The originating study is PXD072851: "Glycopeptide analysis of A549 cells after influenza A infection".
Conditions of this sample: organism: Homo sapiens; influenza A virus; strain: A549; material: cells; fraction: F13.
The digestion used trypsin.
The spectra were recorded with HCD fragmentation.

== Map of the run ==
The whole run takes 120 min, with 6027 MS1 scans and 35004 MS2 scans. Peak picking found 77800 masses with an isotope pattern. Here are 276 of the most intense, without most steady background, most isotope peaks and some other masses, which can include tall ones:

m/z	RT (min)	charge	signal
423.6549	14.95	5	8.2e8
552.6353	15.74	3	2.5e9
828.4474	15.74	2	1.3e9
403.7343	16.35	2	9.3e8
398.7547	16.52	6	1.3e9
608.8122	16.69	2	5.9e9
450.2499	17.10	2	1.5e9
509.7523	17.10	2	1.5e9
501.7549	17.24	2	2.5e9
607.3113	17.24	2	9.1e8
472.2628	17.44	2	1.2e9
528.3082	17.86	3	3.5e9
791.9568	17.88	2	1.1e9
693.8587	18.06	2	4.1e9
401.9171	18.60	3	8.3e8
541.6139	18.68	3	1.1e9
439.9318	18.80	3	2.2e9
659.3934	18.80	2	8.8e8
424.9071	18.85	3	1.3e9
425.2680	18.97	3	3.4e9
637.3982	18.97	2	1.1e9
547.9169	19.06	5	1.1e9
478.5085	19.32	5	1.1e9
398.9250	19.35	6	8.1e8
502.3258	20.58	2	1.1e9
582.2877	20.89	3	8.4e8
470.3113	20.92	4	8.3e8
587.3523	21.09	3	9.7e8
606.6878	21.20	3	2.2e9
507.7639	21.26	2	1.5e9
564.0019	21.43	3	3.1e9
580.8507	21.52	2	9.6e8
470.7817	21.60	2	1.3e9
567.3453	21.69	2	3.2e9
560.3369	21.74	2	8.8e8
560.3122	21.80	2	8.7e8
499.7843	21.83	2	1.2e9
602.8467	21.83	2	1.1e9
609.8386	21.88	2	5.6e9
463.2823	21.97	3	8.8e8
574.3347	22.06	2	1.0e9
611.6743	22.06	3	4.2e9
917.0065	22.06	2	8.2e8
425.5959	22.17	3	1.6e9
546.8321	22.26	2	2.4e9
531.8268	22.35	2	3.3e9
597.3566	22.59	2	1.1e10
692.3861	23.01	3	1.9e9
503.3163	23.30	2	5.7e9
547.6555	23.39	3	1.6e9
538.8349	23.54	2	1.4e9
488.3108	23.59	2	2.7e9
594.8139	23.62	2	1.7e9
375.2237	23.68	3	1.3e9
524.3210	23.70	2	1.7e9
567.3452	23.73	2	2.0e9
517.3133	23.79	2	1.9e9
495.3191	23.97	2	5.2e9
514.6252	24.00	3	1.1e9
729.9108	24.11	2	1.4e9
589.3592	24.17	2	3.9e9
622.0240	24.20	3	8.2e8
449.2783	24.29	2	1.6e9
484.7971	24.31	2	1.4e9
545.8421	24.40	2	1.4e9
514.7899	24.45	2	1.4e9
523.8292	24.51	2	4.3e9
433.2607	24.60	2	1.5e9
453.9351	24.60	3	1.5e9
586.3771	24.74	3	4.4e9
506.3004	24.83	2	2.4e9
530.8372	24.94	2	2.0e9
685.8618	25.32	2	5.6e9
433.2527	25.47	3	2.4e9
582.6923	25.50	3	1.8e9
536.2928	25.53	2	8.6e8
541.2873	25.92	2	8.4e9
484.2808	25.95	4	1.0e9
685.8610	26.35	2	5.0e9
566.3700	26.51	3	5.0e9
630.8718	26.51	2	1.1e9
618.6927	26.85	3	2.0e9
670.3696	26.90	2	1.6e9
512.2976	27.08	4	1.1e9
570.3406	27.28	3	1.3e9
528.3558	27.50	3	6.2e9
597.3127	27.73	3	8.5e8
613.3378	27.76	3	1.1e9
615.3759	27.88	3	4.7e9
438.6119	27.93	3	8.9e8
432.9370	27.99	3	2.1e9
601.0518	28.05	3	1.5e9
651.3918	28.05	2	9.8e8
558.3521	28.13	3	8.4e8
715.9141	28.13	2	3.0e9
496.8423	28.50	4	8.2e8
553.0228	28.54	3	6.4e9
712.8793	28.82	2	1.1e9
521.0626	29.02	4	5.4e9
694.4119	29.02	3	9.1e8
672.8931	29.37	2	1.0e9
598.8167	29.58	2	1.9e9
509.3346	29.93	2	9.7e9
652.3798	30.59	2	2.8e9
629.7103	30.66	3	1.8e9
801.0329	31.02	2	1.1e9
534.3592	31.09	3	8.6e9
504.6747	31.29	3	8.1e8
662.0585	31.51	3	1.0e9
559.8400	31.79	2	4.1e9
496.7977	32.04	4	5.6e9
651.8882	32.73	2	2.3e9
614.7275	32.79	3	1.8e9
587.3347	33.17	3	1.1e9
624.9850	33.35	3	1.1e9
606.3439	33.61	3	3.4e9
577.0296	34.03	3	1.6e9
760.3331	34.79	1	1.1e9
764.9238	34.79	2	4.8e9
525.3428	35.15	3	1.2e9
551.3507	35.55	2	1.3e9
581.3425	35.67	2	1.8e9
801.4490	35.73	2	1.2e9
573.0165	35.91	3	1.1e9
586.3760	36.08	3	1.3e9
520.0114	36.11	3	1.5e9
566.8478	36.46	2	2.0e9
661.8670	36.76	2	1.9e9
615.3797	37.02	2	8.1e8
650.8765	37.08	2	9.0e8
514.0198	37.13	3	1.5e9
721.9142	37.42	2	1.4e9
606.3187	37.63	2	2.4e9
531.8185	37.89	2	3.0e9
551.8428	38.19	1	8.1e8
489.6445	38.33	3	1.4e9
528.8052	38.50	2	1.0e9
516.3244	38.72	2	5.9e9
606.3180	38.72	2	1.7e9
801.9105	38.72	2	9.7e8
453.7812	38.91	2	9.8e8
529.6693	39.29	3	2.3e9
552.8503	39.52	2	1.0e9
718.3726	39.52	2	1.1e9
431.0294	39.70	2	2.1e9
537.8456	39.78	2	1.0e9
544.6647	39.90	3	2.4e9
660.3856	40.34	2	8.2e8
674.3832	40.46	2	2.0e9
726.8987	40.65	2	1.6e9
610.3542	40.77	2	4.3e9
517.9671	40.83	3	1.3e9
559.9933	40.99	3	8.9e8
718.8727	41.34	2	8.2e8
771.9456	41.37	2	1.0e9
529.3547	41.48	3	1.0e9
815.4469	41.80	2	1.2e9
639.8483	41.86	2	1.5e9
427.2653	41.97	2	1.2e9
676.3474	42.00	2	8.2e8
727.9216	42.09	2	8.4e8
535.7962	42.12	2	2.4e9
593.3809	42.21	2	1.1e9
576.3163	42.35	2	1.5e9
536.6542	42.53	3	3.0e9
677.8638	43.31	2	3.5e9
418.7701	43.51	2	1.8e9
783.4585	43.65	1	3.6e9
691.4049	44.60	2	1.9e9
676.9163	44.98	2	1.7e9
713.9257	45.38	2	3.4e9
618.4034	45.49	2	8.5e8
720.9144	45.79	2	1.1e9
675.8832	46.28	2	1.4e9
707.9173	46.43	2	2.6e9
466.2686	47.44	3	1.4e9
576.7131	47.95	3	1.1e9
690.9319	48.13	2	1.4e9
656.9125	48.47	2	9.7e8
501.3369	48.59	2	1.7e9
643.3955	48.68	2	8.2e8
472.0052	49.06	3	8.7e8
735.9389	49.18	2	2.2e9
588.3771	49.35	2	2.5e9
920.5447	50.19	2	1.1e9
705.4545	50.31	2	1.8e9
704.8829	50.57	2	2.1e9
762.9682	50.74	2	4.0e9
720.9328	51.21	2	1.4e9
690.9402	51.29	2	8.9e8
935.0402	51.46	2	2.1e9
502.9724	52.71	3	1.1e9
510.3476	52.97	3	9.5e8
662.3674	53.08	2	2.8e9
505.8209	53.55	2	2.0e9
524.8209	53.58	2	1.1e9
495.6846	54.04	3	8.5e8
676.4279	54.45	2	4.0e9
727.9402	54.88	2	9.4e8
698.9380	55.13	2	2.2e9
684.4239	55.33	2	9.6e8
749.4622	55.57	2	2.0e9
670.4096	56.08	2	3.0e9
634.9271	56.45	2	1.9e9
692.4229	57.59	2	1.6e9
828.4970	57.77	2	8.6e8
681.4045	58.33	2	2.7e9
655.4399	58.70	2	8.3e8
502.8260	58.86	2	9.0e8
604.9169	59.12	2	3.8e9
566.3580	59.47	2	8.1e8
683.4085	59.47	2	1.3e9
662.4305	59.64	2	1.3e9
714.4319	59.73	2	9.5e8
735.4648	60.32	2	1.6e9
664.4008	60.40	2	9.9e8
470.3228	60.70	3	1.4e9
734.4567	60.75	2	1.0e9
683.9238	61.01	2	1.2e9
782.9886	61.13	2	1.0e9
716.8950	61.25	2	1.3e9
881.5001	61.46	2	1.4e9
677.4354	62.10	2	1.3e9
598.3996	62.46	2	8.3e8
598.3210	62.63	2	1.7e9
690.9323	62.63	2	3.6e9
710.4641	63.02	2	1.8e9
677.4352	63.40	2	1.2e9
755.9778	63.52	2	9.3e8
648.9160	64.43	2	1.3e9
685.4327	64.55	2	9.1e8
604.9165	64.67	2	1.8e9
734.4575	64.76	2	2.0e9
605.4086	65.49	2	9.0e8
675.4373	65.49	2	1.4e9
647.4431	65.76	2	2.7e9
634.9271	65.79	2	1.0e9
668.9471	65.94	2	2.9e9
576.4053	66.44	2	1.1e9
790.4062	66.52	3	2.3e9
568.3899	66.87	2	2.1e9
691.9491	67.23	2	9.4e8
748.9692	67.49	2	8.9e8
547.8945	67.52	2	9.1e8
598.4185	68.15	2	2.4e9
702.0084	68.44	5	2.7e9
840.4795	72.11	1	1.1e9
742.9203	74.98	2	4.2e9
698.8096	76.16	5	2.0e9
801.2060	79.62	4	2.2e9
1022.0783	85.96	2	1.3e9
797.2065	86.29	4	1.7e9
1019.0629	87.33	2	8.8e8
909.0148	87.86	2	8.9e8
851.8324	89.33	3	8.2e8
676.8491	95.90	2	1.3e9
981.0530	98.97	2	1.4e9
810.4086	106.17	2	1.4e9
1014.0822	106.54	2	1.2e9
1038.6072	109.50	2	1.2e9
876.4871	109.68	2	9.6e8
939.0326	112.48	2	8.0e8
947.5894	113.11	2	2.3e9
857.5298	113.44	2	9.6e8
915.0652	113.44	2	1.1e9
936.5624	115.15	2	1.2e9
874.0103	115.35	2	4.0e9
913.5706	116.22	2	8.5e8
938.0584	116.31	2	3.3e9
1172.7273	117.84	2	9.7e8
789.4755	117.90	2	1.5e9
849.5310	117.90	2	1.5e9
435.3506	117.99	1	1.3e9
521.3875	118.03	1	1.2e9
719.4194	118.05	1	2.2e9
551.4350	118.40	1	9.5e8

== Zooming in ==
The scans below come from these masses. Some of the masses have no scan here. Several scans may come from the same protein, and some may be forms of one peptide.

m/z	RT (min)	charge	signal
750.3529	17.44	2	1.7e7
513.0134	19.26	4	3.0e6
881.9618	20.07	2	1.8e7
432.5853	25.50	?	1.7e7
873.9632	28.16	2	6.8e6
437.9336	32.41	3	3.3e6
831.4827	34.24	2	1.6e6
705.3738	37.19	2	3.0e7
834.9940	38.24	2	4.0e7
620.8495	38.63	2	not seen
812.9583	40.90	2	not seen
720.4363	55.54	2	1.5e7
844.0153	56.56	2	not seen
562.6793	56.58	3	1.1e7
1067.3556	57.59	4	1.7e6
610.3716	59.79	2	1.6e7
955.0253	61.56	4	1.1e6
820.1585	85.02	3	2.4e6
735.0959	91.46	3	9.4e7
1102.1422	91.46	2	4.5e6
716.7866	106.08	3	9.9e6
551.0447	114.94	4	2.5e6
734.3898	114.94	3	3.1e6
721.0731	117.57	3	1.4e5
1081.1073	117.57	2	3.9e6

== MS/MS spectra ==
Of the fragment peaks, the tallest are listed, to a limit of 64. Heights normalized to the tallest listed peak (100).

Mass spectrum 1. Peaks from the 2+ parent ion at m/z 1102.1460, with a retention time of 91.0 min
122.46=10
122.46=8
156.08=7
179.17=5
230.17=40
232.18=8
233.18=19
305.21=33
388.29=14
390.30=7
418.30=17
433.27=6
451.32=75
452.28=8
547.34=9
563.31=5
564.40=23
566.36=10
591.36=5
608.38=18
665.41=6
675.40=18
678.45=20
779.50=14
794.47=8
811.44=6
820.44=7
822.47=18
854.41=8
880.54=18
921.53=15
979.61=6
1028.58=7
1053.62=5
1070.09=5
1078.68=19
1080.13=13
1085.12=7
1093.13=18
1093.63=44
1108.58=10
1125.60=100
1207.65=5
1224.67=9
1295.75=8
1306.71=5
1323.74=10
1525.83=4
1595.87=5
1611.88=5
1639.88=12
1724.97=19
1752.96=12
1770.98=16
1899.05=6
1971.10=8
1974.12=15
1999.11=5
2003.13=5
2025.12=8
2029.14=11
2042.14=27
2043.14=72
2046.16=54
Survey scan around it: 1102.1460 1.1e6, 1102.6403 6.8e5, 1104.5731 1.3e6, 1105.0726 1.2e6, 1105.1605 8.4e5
Peak assignments: {"whole tag": 305.21, "y1+": 451.32, "b1+": 452.28, "b7++": 563.31, "y2+": 564.40, "b2-NH3+": 591.36, "b2+": 608.38, "b3+": 665.41, "y3+": 678.45, "y4+": 779.50, "b12-H2O++": 811.44, "b12++": 820.44, "y5+": 880.54, "y6+": 979.61, "y7+": 1078.68, "precursor-H2O++": 1093.13, "precursor-NH3++": 1093.63, "b7-NH3+": 1108.58, "b7+": 1125.60, "b8-NH3+": 1207.65, "b8+": 1224.67, "a9+": 1295.75, "b9-NH3+": 1306.71, "b9+": 1323.74, "b11+": 1525.83, "a12+": 1611.88, "b12+": 1639.88, "a13+": 1724.97, "b13+": 1752.96}
Candidate sequences:
1. [TMTpro]-FRGPFTDVVTTNLK[TMTpro] [almost certain, 99%]
From: Vesicle-associated membrane protein-associated protein B/C (VAPB, O95292)

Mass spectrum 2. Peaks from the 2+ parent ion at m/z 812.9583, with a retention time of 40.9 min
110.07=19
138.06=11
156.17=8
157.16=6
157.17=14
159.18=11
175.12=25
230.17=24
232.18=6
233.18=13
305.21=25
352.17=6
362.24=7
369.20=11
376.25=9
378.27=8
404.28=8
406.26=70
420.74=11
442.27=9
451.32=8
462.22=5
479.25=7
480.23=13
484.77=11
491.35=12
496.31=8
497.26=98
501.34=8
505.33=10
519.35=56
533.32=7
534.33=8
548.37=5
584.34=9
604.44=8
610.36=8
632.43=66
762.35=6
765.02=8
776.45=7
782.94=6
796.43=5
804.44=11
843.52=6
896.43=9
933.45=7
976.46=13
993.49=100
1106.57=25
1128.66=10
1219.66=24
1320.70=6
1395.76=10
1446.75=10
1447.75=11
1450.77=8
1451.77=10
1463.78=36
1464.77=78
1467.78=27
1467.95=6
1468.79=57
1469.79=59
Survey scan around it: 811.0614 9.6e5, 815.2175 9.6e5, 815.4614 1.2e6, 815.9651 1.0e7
Peak assignments: {"immonium H": 110.07, "y1+": 175.12, "whole tag": 305.21, "y3-NH3+": 352.17, "y3+": 369.20, "a1+": 378.27, "b1+": 406.26, "y4-H2O+": 479.25, "y4-NH3+": 480.23, "a2+": 491.35, "y4+": 497.26, "b2-H2O+": 501.34, "b2+": 519.35, "a3+": 604.44, "b3+": 632.43, "precursor-NH3++": 804.44, "b6+": 843.52, "y9+": 896.43, "y10-NH3+": 976.46, "y10+": 993.49, "y11+": 1106.57, "b9+": 1128.66, "y12+": 1219.66}
Candidate sequences:
1. [TMTpro]-TILPGGVADQHGR [almost certain, 99%]
From: Multiple PDZ domain protein (MPDZ, O75970)

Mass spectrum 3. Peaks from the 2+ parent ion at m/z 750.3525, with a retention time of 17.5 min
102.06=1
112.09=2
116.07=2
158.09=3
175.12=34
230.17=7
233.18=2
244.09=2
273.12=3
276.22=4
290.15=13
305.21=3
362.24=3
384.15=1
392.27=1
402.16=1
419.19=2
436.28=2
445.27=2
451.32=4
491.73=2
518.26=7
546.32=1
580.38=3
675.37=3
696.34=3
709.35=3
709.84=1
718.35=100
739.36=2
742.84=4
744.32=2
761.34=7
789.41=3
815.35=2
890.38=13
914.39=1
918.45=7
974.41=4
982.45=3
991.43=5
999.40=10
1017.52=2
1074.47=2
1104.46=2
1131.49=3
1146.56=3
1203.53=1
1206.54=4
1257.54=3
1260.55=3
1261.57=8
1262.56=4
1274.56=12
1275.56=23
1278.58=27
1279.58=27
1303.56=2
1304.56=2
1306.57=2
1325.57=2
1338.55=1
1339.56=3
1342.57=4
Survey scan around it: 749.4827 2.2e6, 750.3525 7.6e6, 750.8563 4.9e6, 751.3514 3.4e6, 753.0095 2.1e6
Peak assignments: {"immonium E": 102.06, "immonium R-NH3": 112.09, "y1-NH3+": 158.09, "y1+": 175.12, "y2-NH3+": 273.12, "y2+": 290.15, "whole tag": 305.21, "b1+": 362.24, "y3-NH3+": 402.16, "y3+": 419.19, "b2-CH4SO+": 445.27, "y4+": 518.26, "b3-CH4SO+": 546.32, "precursor-CH4SO++": 718.35, "b4+": 739.36, "y6-NH3+": 744.32, "y6+": 761.34, "b5-CH4SO+": 789.41, "y7+": 890.38, "b6-CH4SO+": 918.45, "y8-NH3+": 974.41, "b6+": 982.45, "y8+": 991.43, "b7-CH4SO+": 1017.52, "y9-CH4SO+": 1074.47, "b8-CH4SO+": 1146.56}
Candidate sequences:
1. [TMTpro]-GM[Oxidation]TENEVEDR [almost certain, 99%]
From: Cullin-2 (CUL2, Q13617)

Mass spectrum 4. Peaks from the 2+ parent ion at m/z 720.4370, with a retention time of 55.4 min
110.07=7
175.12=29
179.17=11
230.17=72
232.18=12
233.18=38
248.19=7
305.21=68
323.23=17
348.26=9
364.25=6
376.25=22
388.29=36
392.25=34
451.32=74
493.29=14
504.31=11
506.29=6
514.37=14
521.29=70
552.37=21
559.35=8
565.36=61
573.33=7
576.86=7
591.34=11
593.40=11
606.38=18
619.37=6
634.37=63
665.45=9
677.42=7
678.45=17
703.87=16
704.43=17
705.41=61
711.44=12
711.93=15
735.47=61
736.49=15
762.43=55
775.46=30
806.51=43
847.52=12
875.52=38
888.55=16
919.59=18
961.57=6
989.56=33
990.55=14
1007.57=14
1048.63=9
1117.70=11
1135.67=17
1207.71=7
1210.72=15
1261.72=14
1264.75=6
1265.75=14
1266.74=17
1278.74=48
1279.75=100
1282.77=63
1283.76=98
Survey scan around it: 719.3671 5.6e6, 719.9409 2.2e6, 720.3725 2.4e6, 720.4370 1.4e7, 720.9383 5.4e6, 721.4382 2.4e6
Peak assignments: {"whole tag": 305.21, "a1+": 364.25, "b1+": 392.25, "y1+": 451.32, "a2+": 493.29, "b2+": 521.29, "y2+": 565.36, "a3+": 606.38, "b3+": 634.37, "a4+": 677.42, "y3+": 678.45, "b4+": 705.41, "precursor-H2O++": 711.44, "precursor-H2O++ isotope": 711.93, "y4+": 735.47, "b5+": 762.43, "y5+": 806.51, "a6+": 847.52, "b6+": 875.52, "y6+": 919.59, "a7+": 961.57, "b7+": 989.56, "y7+": 1048.63}
Candidate sequences:
1. [TMTpro]-SELAGLNK[TMTpro] [highly likely, 90%]
From: GRIP and coiled-coil domain-containing protein 2 (GCC2, Q8IWJ2)
Apparently also in the isolation window: [TMTpro]-AQSLAITK[TMTpro] (2+, m/z 720.46): b2+ 504.31, y2+ 552.37, b3+ 591.34, y3+ 665.45, b4+ 704.43, y4+ 736.49, b5+ 775.46, b6+ 888.55

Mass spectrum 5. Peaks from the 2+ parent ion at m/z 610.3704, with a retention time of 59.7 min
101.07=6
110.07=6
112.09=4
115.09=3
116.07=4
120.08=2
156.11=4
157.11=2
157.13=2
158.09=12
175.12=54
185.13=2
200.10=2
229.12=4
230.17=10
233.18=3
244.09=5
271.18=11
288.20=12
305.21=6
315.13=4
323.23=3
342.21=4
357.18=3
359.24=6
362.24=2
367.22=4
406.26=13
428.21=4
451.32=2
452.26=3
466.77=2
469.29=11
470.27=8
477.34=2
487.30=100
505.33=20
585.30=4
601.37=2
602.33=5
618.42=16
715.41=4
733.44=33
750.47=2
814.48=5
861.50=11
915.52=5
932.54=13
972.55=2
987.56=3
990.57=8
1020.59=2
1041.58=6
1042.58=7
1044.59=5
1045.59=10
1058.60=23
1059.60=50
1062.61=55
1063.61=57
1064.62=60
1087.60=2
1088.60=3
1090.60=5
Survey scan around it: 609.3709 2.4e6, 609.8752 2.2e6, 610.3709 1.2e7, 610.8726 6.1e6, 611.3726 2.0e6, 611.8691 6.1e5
Peak assignments: {"immonium Q": 101.07, "immonium R-NH3": 112.09, "y1-H2O+": 157.11, "internal AL-CO": 157.13, "y1-NH3+": 158.09, "y1+": 175.12, "internal AL": 185.13, "internal QA": 200.10, "internal LD": 229.12, "internal DQ": 244.09, "y2-NH3+": 271.18, "y2+": 288.20, "whole tag": 305.21, "internal DQA": 315.13, "y3-NH3+": 342.21, "internal LDQ": 357.18, "y3+": 359.24, "b1+": 406.26, "internal LDQA": 428.21, "y4-H2O+": 469.29, "y4-NH3+": 470.27, "a2+": 477.34, "y4+": 487.30, "b2+": 505.33, "y5-NH3+": 585.30, "precursor-H2O++": 601.37, "y5+": 602.33, "b3+": 618.42, "y6+": 715.41, "b4+": 733.44, "y7+": 814.48, "b5+": 861.50, "b6+": 932.54}
Candidate sequences:
1. [TMTpro]-TVLDQALR [almost certain, 99%]
From: Activating signal cointegrator 1 complex subunit 3 (ASCC3, Q8N3C0)

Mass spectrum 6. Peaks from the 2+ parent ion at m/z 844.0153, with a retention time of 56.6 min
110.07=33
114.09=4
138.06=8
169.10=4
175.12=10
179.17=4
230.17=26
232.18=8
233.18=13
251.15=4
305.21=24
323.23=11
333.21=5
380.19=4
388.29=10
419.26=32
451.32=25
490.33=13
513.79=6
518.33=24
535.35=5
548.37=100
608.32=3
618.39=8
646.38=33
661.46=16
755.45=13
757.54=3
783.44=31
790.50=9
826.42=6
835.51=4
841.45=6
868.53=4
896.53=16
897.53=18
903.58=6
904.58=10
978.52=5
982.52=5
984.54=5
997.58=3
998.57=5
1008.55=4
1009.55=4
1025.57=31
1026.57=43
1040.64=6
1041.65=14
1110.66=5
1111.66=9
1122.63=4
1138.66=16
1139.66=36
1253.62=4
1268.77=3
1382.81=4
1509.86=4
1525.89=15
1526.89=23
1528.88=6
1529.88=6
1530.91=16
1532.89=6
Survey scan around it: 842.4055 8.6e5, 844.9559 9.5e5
Peak assignments: {"immonium H": 110.07, "internal HL": 251.15, "whole tag": 305.21, "internal HLE": 380.19, "b1+": 419.26, "y1+": 451.32, "a2+": 490.33, "b2+": 518.33, "y2+": 548.37, "a3+": 618.39, "b3+": 646.38, "y3+": 661.46, "a4+": 755.45, "b4+": 783.44, "y4+": 790.50, "a5+": 868.53, "b5+": 896.53, "b5+ isotope": 897.53, "y5+": 903.58, "y5+ isotope": 904.58, "a6+": 997.58, "a6+ isotope": 998.57, "b6-NH3+": 1008.55, "b6-NH3+ isotope": 1009.55, "b6+": 1025.57, "b6+ isotope": 1026.57, "y6+": 1040.64, "y6+ isotope": 1041.65, "a7+": 1110.66, "a7+ isotope": 1111.66, "b7+": 1138.66, "b7+ isotope": 1139.66}
Candidate sequences:
1. [TMTpro]-NVQHLELPK[TMTpro] at M+1 [almost certain, 99%]
From: Multiple PDZ domain protein (MPDZ, O75970)

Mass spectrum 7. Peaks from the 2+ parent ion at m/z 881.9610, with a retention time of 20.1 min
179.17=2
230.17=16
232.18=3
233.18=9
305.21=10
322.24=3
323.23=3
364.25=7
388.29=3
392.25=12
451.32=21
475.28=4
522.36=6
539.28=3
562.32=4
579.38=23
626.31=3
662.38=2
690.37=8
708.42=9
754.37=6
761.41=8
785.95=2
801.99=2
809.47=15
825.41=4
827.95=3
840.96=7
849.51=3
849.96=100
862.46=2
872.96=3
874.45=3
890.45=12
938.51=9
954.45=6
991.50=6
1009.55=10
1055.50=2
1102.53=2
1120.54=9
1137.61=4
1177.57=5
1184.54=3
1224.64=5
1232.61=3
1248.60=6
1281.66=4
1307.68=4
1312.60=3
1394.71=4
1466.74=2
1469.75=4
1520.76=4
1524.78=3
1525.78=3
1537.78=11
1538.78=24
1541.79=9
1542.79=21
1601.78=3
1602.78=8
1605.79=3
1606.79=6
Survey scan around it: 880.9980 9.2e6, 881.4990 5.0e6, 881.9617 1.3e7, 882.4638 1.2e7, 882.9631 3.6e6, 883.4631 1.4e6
Peak assignments: {"whole tag": 305.21, "a1+": 364.25, "b1+": 392.25, "y1+": 451.32, "b2-CH4SO+": 475.28, "y2+": 522.36, "b2+": 539.28, "b3-CH4SO+": 562.32, "y3+": 579.38, "b3+": 626.31, "b4-CH4SO+": 690.37, "y4+": 708.42, "b4+": 754.37, "b5-CH4SO+": 761.41, "y5+": 809.47, "b5+": 825.41, "precursor-CH4SO++": 849.96, "precursor-H2O++": 872.96, "b6-CH4SO+": 890.45, "y6+": 938.51, "b6+": 954.45, "b7-CH4SO+": 991.50, "y7+": 1009.55, "b7+": 1055.50, "b8-CH4SO+": 1120.54, "y8+": 1137.61, "b9-CH4SO+": 1177.57, "b8+": 1184.54, "y9+": 1224.64, "b10-CH4SO+": 1248.60, "y10-CH4SO+": 1307.68, "b10+": 1312.60}
Candidate sequences:
1. [TMTpro]-SM[Oxidation]SQAETEGAK[TMTpro] [almost certain, 99%]
From: GRIP and coiled-coil domain-containing protein 2 (GCC2, Q8IWJ2)

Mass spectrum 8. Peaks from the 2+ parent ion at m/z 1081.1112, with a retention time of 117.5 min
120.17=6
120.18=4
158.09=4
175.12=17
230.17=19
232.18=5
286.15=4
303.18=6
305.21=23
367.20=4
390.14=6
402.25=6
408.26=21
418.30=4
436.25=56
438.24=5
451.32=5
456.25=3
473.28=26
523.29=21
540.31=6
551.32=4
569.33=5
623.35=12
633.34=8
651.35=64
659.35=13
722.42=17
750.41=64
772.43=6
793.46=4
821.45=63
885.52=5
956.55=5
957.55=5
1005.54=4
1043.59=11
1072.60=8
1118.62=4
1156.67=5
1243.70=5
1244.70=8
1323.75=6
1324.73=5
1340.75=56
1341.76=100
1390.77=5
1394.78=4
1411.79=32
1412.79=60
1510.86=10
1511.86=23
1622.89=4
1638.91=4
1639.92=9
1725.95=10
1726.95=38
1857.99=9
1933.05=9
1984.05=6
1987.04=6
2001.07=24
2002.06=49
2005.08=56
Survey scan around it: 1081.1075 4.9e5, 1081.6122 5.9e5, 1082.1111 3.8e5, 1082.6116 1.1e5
Peak assignments: {"y1-NH3+": 158.09, "y1+": 175.12, "y3-NH3+": 286.15, "y3+": 303.18, "whole tag": 305.21, "y4+": 402.25, "a1+": 408.26, "b1+": 436.25, "y5+": 473.28, "b2+": 523.29, "internal PSLSAL": 569.33, "a3+": 623.35, "b3-H2O+": 633.34, "b3+": 651.35, "y7+": 659.35, "a4+": 722.42, "b4+": 750.41, "y8+": 772.43, "a5+": 793.46, "b5+": 821.45, "y9+": 885.52, "y10+": 956.55, "y10+ isotope": 957.55, "b7+": 1005.54, "y11+": 1043.59, "precursor-NH3++": 1072.60, "b8+": 1118.62, "y12+": 1156.67, "y13+": 1243.70, "y14+": 1340.75, "y15-NH3+": 1394.78, "y15+": 1411.79, "y16+": 1510.86, "y17+": 1638.91, "y18+": 1725.95}
Candidate sequences:
1. [TMTpro]-MSQVAPSLSALIGEAVGAR [highly likely, 90%]
From: Nucleolar protein 56 (NOP56, O00567)

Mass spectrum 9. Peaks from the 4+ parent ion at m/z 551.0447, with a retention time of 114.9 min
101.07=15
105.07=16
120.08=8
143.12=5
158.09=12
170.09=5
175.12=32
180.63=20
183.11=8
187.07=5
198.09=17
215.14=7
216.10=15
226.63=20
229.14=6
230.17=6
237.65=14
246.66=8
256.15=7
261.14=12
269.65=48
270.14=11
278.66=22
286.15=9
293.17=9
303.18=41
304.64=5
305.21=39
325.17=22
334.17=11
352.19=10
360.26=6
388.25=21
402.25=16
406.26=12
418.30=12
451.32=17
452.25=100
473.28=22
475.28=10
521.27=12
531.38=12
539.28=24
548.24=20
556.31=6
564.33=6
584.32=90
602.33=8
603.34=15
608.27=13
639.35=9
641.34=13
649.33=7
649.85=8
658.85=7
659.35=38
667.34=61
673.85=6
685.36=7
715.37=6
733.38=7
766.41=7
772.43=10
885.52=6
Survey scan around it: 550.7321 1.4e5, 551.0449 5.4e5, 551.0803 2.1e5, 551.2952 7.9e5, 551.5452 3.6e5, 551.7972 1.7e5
Peak assignments: nothing assigned
Candidate sequences: no peptide assigned

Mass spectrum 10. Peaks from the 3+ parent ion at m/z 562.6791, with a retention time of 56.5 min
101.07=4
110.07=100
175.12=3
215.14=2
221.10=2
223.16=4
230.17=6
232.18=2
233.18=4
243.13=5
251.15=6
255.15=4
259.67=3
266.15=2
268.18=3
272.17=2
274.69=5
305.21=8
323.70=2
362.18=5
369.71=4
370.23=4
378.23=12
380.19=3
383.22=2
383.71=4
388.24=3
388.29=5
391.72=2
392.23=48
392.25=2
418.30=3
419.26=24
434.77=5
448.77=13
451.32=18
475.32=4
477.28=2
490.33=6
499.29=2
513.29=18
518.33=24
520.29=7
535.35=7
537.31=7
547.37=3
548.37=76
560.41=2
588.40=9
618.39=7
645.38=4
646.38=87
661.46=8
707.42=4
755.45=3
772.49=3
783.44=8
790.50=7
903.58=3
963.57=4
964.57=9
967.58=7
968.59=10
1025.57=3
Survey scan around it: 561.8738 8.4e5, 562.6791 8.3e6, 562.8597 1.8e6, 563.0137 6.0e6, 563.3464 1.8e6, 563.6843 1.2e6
Peak assignments: {"immonium Q": 101.07, "immonium H": 110.07, "internal LE-CO": 215.14, "internal HL-CO": 223.16, "internal LE": 243.13, "internal HL": 251.15, "y2++": 274.69, "whole tag": 305.21, "internal HLE-H2O": 362.18, "internal HLE": 380.19, "b4-H2O++": 383.22, "b4-NH3++": 383.71, "b4++": 392.23, "b1+": 419.26, "b5++": 448.77, "y1+": 451.32, "a2+": 490.33, "b6++": 513.29, "b2+": 518.33, "y2+": 548.37, "a3+": 618.39, "b3+": 646.38, "y3+": 661.46, "a4+": 755.45, "y4-H2O+": 772.49, "b4+": 783.44, "y4+": 790.50, "y5+": 903.58, "b6+": 1025.57}
Candidate sequences:
1. [TMTpro]-NVQHLELPK[TMTpro] [almost certain, 99%]
From: Multiple PDZ domain protein (MPDZ, O75970)

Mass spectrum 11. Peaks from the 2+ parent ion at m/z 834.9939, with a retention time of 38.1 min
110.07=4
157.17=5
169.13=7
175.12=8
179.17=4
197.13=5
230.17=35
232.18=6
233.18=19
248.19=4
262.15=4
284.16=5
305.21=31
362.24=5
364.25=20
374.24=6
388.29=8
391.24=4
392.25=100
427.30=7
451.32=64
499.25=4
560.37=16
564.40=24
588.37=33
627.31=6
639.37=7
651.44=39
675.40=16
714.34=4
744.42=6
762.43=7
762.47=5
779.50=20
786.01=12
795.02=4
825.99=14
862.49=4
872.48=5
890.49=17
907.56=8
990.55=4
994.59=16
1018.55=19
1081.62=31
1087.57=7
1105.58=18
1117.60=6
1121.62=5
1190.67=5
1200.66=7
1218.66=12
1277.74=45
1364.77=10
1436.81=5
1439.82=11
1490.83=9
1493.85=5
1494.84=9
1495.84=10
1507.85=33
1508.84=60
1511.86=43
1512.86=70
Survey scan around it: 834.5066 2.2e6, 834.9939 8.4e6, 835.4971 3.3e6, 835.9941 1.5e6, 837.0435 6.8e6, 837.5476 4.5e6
Peak assignments: {"internal PV-CO": 169.13, "internal PV": 197.13, "internal PVS": 284.16, "whole tag": 305.21, "a1+": 364.25, "b1+": 392.25, "y1+": 451.32, "internal PVSSQ": 499.25, "a3+": 560.37, "y2+": 564.40, "b3+": 588.37, "internal PVSSQQ": 627.31, "y9++": 639.37, "y3+": 651.44, "b4+": 675.40, "b5-H2O+": 744.42, "b5+": 762.43, "y4-NH3+": 762.47, "y4+": 779.50, "precursor-H2O++": 825.99, "a6+": 862.49, "b6-H2O+": 872.48, "b6+": 890.49, "y5+": 907.56, "a7+": 990.55, "y6+": 994.59, "b7+": 1018.55, "y7+": 1081.62, "b8-H2O+": 1087.57, "b8+": 1105.58, "a9+": 1190.67, "b9-H2O+": 1200.66, "b9+": 1218.66, "y9+": 1277.74}
Candidate sequences:
1. [TMTpro]-SPVSSQQSLK[TMTpro] [almost certain, 99%]
From: GRIP and coiled-coil domain-containing protein 2 (GCC2, Q8IWJ2)

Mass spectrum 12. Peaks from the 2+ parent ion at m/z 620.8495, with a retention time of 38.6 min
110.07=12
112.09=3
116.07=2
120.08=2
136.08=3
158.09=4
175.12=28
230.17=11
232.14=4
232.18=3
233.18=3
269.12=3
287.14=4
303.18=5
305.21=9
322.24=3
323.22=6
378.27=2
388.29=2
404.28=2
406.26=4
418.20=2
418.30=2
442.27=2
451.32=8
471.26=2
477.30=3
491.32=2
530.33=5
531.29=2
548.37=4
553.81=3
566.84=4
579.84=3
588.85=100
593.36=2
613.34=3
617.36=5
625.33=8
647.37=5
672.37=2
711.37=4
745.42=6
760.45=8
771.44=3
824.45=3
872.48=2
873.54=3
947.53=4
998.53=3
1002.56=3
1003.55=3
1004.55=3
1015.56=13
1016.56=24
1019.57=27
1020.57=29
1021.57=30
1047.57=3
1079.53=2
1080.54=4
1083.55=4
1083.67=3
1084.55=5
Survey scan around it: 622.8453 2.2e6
Peak assignments: {"immonium R-NH3": 112.09, "y1-NH3+": 158.09, "y1+": 175.12, "y2-NH3+": 287.14, "whole tag": 305.21, "a1+": 378.27, "b1+": 406.26, "b2+": 477.30, "y4+": 530.33, "precursor-CH4SO++": 588.85, "y5+": 617.36, "b4-CH4SO+": 647.37, "b4+": 711.37, "b5-CH4SO+": 760.45, "y7-CH4SO+": 771.44, "b5+": 824.45, "b6-CH4SO+": 873.54}
Candidate sequences:
1. [TMTpro]-TAM[Oxidation]SLIER [highly likely, 90%]
From: Activating signal cointegrator 1 complex subunit 3 (ASCC3, Q8N3C0)

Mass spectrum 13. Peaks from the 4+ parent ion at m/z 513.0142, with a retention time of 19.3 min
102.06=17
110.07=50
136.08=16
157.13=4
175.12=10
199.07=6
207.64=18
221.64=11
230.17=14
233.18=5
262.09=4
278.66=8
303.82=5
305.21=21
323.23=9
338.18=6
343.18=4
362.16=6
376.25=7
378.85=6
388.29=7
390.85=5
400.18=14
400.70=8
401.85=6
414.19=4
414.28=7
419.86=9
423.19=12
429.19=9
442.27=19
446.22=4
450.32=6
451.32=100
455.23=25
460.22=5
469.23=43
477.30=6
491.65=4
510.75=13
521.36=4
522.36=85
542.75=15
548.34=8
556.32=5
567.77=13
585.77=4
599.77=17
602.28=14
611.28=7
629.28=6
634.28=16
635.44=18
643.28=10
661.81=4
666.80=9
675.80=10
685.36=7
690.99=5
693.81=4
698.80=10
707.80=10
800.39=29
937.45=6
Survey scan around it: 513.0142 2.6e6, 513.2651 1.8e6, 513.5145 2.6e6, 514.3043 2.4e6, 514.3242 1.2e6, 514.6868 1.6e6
Peak assignments: {"immonium E": 102.06, "immonium H": 110.07, "b1++": 221.64, "internal M[Oxidation]N": 262.09, "b2++": 278.66, "whole tag": 305.21, "b3++": 343.18, "b6+++": 362.16, "b7+++": 400.18, "b4++": 400.70, "a1+": 414.28, "b8+++": 429.19, "b1+": 442.27, "y1+": 451.32, "b5-H2O++": 460.22, "b5++": 469.23, "y2+": 522.36, "b6++": 542.75, "b2+": 556.32, "b7++": 599.77, "b8-H2O++": 634.28, "y3+": 635.44, "b8++": 643.28, "b3+": 685.36, "b9-H2O++": 698.80, "b9++": 707.80, "b4+": 800.39, "b5+": 937.45}
Candidate sequences:
1. [TMTpro]-HNEDHM[Oxidation]NSELAK[TMTpro] [almost certain, 99%]
From: Activating signal cointegrator 1 complex subunit 3 (ASCC3, Q8N3C0)

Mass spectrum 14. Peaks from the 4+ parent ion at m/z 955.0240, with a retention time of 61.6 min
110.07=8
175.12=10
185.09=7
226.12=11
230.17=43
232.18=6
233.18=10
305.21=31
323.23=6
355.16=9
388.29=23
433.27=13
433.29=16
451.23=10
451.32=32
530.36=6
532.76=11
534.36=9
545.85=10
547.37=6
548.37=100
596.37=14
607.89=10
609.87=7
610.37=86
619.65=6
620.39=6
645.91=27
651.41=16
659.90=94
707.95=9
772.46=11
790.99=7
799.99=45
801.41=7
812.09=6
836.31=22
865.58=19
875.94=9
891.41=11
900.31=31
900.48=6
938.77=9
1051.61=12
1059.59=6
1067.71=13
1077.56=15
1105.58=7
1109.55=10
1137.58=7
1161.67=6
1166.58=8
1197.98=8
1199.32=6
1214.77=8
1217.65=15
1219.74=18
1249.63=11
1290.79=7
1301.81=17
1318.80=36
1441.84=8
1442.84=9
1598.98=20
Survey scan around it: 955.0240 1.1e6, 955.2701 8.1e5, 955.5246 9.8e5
Peak assignments: {"internal PS": 185.09, "internal PQ": 226.12, "whole tag": 305.21, "internal PQE": 355.16, "b1+": 433.27, "b2++": 433.29, "y1+": 451.32, "y2-H2O+": 530.36, "y4++": 534.36, "b4++": 545.85, "y2+": 548.37, "y5++": 607.89, "b5++": 610.37, "y6++": 651.41, "b6++": 659.90, "y7++": 707.95, "b8++": 772.46, "y9-H2O++": 790.99, "y9++": 799.99, "b2+": 865.58, "y4+": 1067.71, "y5+": 1214.77, "b5+": 1219.74, "y6+": 1301.81, "b6+": 1318.80, "y9+": 1598.98}
Candidate sequences:
1. [TMTpro]-QK[TMTpro]PQEVPQENGMEDPSISFSK[TMTpro]PK[TMTpro] [highly likely, 90%]
From: Nucleolar protein 56 (NOP56, O00567)

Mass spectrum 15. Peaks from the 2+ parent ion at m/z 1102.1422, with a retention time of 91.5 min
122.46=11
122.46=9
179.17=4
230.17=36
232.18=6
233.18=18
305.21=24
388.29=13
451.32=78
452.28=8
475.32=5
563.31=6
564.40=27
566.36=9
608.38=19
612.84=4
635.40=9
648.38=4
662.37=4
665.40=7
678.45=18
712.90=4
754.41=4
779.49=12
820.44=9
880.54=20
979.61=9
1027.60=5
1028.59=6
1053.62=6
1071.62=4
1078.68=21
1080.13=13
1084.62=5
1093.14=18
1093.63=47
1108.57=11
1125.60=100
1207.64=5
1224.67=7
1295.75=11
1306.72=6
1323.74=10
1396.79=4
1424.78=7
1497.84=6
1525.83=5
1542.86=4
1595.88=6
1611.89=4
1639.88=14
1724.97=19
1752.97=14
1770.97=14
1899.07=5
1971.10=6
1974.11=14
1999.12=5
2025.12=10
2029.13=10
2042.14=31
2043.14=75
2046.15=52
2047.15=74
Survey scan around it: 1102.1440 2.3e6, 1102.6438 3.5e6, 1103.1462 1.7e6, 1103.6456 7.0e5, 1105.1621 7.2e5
Same precursor as scan 1. The peaks in common include that scan's b13+, y1+, y2+, y3+, y4+, y5+, y6+ and y7+.
Peak assignments: {"whole tag": 305.21, "y1+": 451.32, "b1+": 452.28, "b7++": 563.31, "y2+": 564.40, "b2+": 608.38, "b8++": 612.84, "b3-NH3+": 648.38, "b9++": 662.37, "b3+": 665.40, "y3+": 678.45, "b10++": 712.90, "b11-H2O++": 754.41, "y4+": 779.49, "b12++": 820.44, "y5+": 880.54, "y6+": 979.61, "y7+": 1078.68, "precursor-H2O++": 1093.14, "precursor-NH3++": 1093.63, "b7-NH3+": 1108.57, "b7+": 1125.60, "b8-NH3+": 1207.64, "b8+": 1224.67, "a9+": 1295.75, "b9-NH3+": 1306.72, "b9+": 1323.74, "a10+": 1396.79, "b10+": 1424.78, "a11+": 1497.84, "b11+": 1525.83, "y12+": 1595.88, "a12+": 1611.89, "b12+": 1639.88, "a13+": 1724.97, "b13+": 1752.97}
Candidate sequences:
1. [TMTpro]-FRGPFTDVVTTNLK[TMTpro] [almost certain, 99%]
From: Vesicle-associated membrane protein-associated protein B/C (VAPB, O95292)

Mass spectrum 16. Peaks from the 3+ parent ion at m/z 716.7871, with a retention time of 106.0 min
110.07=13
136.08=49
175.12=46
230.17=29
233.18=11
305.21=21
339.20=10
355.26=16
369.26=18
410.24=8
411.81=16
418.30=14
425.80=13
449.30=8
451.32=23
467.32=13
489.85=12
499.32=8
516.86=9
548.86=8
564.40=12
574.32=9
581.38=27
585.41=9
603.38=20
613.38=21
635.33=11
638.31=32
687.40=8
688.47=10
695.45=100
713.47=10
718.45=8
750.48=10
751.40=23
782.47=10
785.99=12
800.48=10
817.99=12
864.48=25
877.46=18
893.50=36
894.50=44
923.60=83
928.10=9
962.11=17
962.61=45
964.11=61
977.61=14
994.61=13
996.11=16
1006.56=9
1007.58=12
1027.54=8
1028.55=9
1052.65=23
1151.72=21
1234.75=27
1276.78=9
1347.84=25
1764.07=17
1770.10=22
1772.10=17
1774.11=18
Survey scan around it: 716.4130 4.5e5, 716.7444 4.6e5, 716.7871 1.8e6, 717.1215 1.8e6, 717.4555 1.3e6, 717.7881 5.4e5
Peak assignments: {"y1+": 175.12, "whole tag": 305.21, "internal PLQ": 339.20, "b1++": 369.26, "internal PLQA": 410.24, "b2++": 425.80, "b3++": 499.32, "b4++": 548.86, "y5+": 585.41, "b5++": 613.38, "precursor-CH4SO+++": 695.45, "y6+": 713.47, "b7++": 718.45, "b8++": 782.47, "b9++": 817.99, "y8+": 923.60, "y9+": 1052.65, "y10+": 1151.72, "y11-CH4SO+": 1234.75, "y12-CH4SO+": 1347.84}
Candidate sequences:
1. [TMTpro]-K[TMTpro]LM[Oxidation]VEPLQAILIR [almost certain, 99%]
From: Cullin-2 (CUL2, Q13617)

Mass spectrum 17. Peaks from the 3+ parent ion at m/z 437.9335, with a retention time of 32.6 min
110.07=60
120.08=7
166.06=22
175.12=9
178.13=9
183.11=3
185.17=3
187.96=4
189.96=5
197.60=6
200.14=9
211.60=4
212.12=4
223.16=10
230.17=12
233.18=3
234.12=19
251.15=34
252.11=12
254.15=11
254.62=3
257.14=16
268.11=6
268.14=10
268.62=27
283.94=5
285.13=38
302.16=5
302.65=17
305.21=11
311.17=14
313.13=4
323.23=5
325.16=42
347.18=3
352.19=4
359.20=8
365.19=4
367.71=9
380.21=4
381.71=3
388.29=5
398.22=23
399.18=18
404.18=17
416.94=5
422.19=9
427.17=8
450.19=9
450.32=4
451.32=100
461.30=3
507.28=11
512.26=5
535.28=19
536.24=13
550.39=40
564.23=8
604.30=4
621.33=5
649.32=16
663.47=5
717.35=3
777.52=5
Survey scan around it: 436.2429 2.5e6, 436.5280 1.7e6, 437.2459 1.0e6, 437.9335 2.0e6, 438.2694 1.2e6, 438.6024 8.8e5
Peak assignments: {"immonium H": 110.07, "immonium F": 120.08, "a2+": 223.16, "b2+": 251.15, "internal HN": 252.11, "internal HF-CO": 257.14, "b4++": 268.14, "internal HF": 285.13, "whole tag": 305.21, "b5++": 325.16, "internal HNL": 365.19, "b3-H2O+": 380.21, "b6++": 381.71, "b3+": 398.22, "internal FHN": 399.18, "internal HFH": 422.19, "y1+": 451.32, "a4+": 507.28, "internal FHNL": 512.26, "b4+": 535.28, "internal HFHN": 536.24, "y2+": 550.39, "a5+": 621.33, "b5+": 649.32, "y3+": 663.47, "y4+": 777.52}
Candidate sequences:
1. LHFHNLVK[TMTpro] [almost certain, 99%]
From: Nucleolar protein 56 (NOP56, O00567)

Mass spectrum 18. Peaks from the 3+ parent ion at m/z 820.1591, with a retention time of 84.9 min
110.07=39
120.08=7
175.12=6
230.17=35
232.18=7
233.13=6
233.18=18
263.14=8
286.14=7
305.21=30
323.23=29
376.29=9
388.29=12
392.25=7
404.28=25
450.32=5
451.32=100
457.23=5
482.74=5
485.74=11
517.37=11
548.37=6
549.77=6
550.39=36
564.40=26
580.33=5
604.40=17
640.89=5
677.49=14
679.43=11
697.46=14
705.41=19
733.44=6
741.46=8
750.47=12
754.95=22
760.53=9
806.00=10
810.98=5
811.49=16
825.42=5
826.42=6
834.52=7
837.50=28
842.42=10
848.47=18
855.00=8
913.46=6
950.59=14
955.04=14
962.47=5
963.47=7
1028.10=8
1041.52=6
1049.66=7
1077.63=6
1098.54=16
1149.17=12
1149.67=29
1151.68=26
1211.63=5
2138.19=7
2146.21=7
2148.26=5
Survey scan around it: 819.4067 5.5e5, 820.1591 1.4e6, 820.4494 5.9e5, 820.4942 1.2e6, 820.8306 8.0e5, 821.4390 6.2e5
Peak assignments: {"whole tag": 305.21, "a1+": 376.29, "b1+": 404.28, "y1+": 451.32, "b2+": 517.37, "y2+": 550.39, "b3+": 604.40, "b6++": 640.89, "y3+": 679.43, "b7++": 705.41, "b4+": 733.44, "y4+": 750.47, "b8++": 754.95, "y9++": 806.00, "b9++": 811.49, "y5+": 837.50, "b5+": 848.47, "b10++": 855.00, "y6+": 950.59, "b12++": 955.04, "y13++": 1028.10, "y7+": 1049.66}
Candidate sequences:
1. [TMTpro]-VLSEDK[TMTpro]EVLSAEVK[TMTpro] [almost certain, 99%]
From: GRIP and coiled-coil domain-containing protein 2 (GCC2, Q8IWJ2)

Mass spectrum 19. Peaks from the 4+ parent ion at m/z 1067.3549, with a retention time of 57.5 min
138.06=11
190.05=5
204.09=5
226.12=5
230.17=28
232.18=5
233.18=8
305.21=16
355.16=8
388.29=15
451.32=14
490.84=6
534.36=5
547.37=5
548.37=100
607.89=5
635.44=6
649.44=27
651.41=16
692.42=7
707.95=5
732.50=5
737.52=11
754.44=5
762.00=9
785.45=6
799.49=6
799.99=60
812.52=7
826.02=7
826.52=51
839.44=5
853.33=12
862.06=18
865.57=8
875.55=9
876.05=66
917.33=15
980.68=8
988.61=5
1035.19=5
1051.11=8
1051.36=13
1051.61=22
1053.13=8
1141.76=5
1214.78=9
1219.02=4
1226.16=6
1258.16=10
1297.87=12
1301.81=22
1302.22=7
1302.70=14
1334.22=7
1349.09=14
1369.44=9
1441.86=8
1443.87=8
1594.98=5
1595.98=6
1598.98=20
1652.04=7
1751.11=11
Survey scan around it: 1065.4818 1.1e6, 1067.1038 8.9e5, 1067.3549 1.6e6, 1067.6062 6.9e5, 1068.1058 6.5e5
Peak assignments: {"internal PQ": 226.12, "whole tag": 305.21, "internal PQE": 355.16, "y1+": 451.32, "y3++": 490.84, "y4++": 534.36, "y2+": 548.37, "y5++": 607.89, "b3++": 649.44, "y6++": 651.41, "y7++": 707.95, "b1+": 737.52, "internal SFSK[TMTpro]": 754.44, "b5++": 762.00, "y9++": 799.99, "b6++": 826.52, "b2+": 865.57, "b7++": 876.05, "y3+": 980.68, "b9++": 988.61, "precursor-CH4SO++++": 1051.11, "precursor-CH4SO++++ isotope": 1051.36, "precursor-CH4SO++++ 2nd isotope": 1051.61, "b10++": 1053.13, "y5+": 1214.78, "y17-CH4SO++": 1226.16, "y17++": 1258.16, "b3+": 1297.87, "y6+": 1301.81, "b15++": 1334.22, "y9+": 1598.98, "b6+": 1652.04, "b7+": 1751.11}
Candidate sequences:
1. [TMTpro]-K[TMTpro]QK[TMTpro]PQEVPQENGM[Oxidation]EDPSISFSK[TMTpro]PK[TMTpro] at M+1 [almost certain, 98%]
From: Nucleolar protein 56 (NOP56, O00567)

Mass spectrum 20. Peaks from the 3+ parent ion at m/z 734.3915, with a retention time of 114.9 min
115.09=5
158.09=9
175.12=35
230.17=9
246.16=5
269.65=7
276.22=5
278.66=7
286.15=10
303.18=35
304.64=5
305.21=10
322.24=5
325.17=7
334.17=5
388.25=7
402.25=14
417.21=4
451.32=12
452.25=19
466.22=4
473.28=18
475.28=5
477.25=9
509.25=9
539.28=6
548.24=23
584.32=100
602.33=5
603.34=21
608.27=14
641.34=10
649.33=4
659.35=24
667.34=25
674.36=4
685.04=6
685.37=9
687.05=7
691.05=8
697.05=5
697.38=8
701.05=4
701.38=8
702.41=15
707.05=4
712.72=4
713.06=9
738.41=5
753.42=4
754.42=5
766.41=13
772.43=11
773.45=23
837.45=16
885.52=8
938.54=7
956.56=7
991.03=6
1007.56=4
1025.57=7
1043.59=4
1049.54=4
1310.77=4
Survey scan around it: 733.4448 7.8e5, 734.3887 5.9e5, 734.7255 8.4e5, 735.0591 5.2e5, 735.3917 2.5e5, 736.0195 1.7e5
Peak assignments: nothing assigned
Candidate sequences: no peptide assigned

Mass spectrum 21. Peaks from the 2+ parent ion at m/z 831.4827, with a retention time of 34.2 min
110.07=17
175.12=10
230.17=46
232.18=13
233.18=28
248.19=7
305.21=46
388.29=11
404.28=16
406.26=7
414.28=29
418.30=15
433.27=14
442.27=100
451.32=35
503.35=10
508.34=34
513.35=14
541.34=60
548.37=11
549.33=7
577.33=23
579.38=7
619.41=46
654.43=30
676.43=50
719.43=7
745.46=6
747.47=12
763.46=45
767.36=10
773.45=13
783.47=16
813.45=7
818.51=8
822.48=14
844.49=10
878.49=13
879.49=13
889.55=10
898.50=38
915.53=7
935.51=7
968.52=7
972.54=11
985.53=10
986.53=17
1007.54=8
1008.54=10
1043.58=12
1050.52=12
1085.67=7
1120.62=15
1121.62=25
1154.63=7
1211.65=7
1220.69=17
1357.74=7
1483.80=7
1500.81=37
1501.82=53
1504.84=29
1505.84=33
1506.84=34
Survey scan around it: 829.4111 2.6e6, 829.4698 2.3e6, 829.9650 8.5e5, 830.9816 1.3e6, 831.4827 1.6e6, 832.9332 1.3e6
Peak assignments: {"immonium H": 110.07, "whole tag": 305.21, "a1+": 414.28, "b1+": 442.27, "y1+": 451.32, "y2+": 508.34, "a2+": 513.35, "b2+": 541.34, "y3+": 579.38, "b3+": 654.43, "y4+": 676.43, "y5-H2O+": 745.46, "y5+": 763.46, "b4+": 783.47, "y6+": 878.49, "y6+ isotope": 879.49, "b5+": 898.50, "b6+": 985.53, "b6+ isotope": 986.53, "y7+": 1007.54, "y7+ isotope": 1008.54, "y8+": 1120.62, "y8+ isotope": 1121.62}
Candidate sequences:
1. [TMTpro]-HVLEDSPAGK[TMTpro] at M+1 [almost certain, 99%]
From: Multiple PDZ domain protein (MPDZ, O75970)

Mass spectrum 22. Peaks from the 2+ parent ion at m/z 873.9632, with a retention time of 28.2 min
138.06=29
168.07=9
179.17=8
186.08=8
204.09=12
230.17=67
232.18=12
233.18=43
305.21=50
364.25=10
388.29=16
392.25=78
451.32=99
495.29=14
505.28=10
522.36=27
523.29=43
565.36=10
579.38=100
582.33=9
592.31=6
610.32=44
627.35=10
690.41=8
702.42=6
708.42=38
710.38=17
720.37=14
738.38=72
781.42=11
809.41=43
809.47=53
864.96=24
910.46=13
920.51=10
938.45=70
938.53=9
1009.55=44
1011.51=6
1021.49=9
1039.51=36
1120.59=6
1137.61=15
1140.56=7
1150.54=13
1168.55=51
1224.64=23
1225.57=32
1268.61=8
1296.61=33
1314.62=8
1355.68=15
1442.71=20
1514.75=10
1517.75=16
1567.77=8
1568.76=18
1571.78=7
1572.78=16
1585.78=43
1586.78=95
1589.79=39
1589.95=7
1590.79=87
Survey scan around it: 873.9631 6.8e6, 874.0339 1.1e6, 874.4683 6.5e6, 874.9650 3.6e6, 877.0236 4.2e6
Compared with scan 7, the neutral mass is about 16.00 Da lighter. The peaks in common include that scan's y1+, y2+, y3+, y4+, y5+, y7+, y8+ and y9+. Moved by the same mass: scan 7's b2+ to 523.29, b3+ to 610.32, b4+ to 738.38, b5+ to 809.41, b7+ to 1039.51.
Peak assignments: {"whole tag": 305.21, "a1+": 364.25, "b1+": 392.25, "y1+": 451.32, "a2+": 495.29, "y7++": 505.28, "y2+": 522.36, "b2+": 523.29, "y3+": 579.38, "a3+": 582.33, "b3-H2O+": 592.31, "b3+": 610.32, "y4-H2O+": 690.41, "y4+": 708.42, "a4+": 710.38, "b4-H2O+": 720.37, "b4+": 738.38, "a5+": 781.42, "b5+": 809.41, "y5+": 809.47, "precursor-H2O++": 864.96, "y6-H2O+": 920.51, "y7+": 1009.55, "a7+": 1011.51, "b7-H2O+": 1021.49, "b7+": 1039.51, "y8-NH3+": 1120.59, "y8+": 1137.61, "a8+": 1140.56, "b8-H2O+": 1150.54, "b8+": 1168.55, "y9+": 1224.64, "b9+": 1225.57, "a10+": 1268.61, "b10+": 1296.61, "y10+": 1355.68}
Candidate sequences:
1. [TMTpro]-SMSQAETEGAK[TMTpro] [almost certain, 99%]
From: GRIP and coiled-coil domain-containing protein 2 (GCC2, Q8IWJ2)

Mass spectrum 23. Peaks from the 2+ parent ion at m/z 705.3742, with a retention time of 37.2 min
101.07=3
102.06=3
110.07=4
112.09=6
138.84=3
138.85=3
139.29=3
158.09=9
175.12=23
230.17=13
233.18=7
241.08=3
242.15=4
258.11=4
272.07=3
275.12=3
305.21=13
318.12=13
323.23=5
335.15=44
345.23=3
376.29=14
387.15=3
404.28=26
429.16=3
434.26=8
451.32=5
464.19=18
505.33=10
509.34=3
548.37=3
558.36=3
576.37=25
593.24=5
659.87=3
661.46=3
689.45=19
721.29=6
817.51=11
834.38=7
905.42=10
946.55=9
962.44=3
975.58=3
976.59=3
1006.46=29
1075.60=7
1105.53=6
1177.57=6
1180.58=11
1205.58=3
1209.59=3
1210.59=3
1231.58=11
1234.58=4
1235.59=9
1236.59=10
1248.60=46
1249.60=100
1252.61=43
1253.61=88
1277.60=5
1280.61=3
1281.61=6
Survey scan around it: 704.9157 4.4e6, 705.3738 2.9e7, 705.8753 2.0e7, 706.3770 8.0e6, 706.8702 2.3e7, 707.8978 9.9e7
Peak assignments: {"immonium Q": 101.07, "immonium E": 102.06, "immonium R-NH3": 112.09, "y1-NH3+": 158.09, "y1+": 175.12, "whole tag": 305.21, "y2-NH3+": 318.12, "y2+": 335.15, "a1+": 376.29, "internal QEE": 387.15, "b1+": 404.28, "y3+": 464.19, "b2+": 505.33, "a3+": 548.37, "b3-H2O+": 558.36, "b3+": 576.37, "y4+": 593.24, "a4+": 661.46, "b4+": 689.45, "y5+": 721.29, "b5+": 817.51, "y6+": 834.38, "y7+": 905.42, "b6+": 946.55, "y8+": 1006.46, "b7+": 1075.60}
Candidate sequences:
1. [TMTpro]-VTALQEEC[Carbamidomethyl]R [almost certain, 99%]
From: GRIP and coiled-coil domain-containing protein 2 (GCC2, Q8IWJ2)

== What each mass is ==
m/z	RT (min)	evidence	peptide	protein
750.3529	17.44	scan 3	[TMTpro]-GM[Oxidation]TENEVEDR	CUL2
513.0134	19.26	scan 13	[TMTpro]-HNEDHM[Oxidation]NSELAK[TMTpro]	ASCC3
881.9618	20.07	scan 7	[TMTpro]-SM[Oxidation]SQAETEGAK[TMTpro]	GCC2
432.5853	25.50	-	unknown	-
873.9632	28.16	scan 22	[TMTpro]-SMSQAETEGAK[TMTpro]	GCC2
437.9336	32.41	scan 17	LHFHNLVK[TMTpro]	NOP56
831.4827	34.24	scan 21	[TMTpro]-HVLEDSPAGK[TMTpro] at M+1	MPDZ
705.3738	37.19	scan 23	[TMTpro]-VTALQEEC[Carbamidomethyl]R	GCC2
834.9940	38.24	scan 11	[TMTpro]-SPVSSQQSLK[TMTpro]	GCC2
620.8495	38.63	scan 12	[TMTpro]-TAM[Oxidation]SLIER	ASCC3
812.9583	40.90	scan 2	[TMTpro]-TILPGGVADQHGR	MPDZ
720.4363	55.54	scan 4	[TMTpro]-SELAGLNK[TMTpro]	GCC2
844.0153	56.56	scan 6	[TMTpro]-NVQHLELPK[TMTpro] at M+1	MPDZ
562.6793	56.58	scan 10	[TMTpro]-NVQHLELPK[TMTpro]	MPDZ
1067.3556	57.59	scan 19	[TMTpro]-K[TMTpro]QK[TMTpro]PQEVPQENGM[Oxidation]EDPSISFSK[TMTpro]PK[TMTpro] at M+1	NOP56
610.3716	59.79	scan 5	[TMTpro]-TVLDQALR	ASCC3
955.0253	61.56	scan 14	[TMTpro]-QK[TMTpro]PQEVPQENGMEDPSISFSK[TMTpro]PK[TMTpro]	NOP56
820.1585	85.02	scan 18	[TMTpro]-VLSEDK[TMTpro]EVLSAEVK[TMTpro]	GCC2
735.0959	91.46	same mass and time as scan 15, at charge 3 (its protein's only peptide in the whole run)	[TMTpro]-FRGPFTDVVTTNLK[TMTpro]	VAPB (rests on one peptide)
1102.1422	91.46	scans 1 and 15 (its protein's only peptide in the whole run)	[TMTpro]-FRGPFTDVVTTNLK[TMTpro]	VAPB (rests on one peptide)
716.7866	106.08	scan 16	[TMTpro]-K[TMTpro]LM[Oxidation]VEPLQAILIR	CUL2
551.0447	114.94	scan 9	unknown	-
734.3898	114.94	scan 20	unknown	-
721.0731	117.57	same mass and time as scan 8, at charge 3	[TMTpro]-MSQVAPSLSALIGEAVGAR	NOP56
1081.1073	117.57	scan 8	[TMTpro]-MSQVAPSLSALIGEAVGAR	NOP56

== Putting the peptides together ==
- Scans 2, 6, 10 and 21: 3 peptides of Multiple PDZ domain protein (MPDZ, O75970). These scans cover residues 283-295, 1189-1198 and 1480-1488 of its 2070 residues.
- Scans 3 and 16: 2 peptides of Cullin-2 (CUL2, Q13617). These scans cover residues 149-161 and 405-414 of its 745 residues.
- Scans 4, 7, 11, 18, 22 and 23: 5 peptides of GRIP and coiled-coil domain-containing protein 2 (GCC2, Q8IWJ2). These scans cover residues 406-413, 675-688, 1299-1307, 1338-1348 and 1483-1492 of its 1684 residues.
- Scans 5, 12 and 13: 3 peptides of Activating signal cointegrator 1 complex subunit 3 (ASCC3, Q8N3C0). These scans cover residues 731-738, 1862-1873 and 1915-1922 of its 2202 residues.
- Scans 8, 14, 17 and 19: 4 peptides of Nucleolar protein 56 (NOP56, O00567). These scans cover residues 127-134, 289-307 and 484-507 of its 594 residues.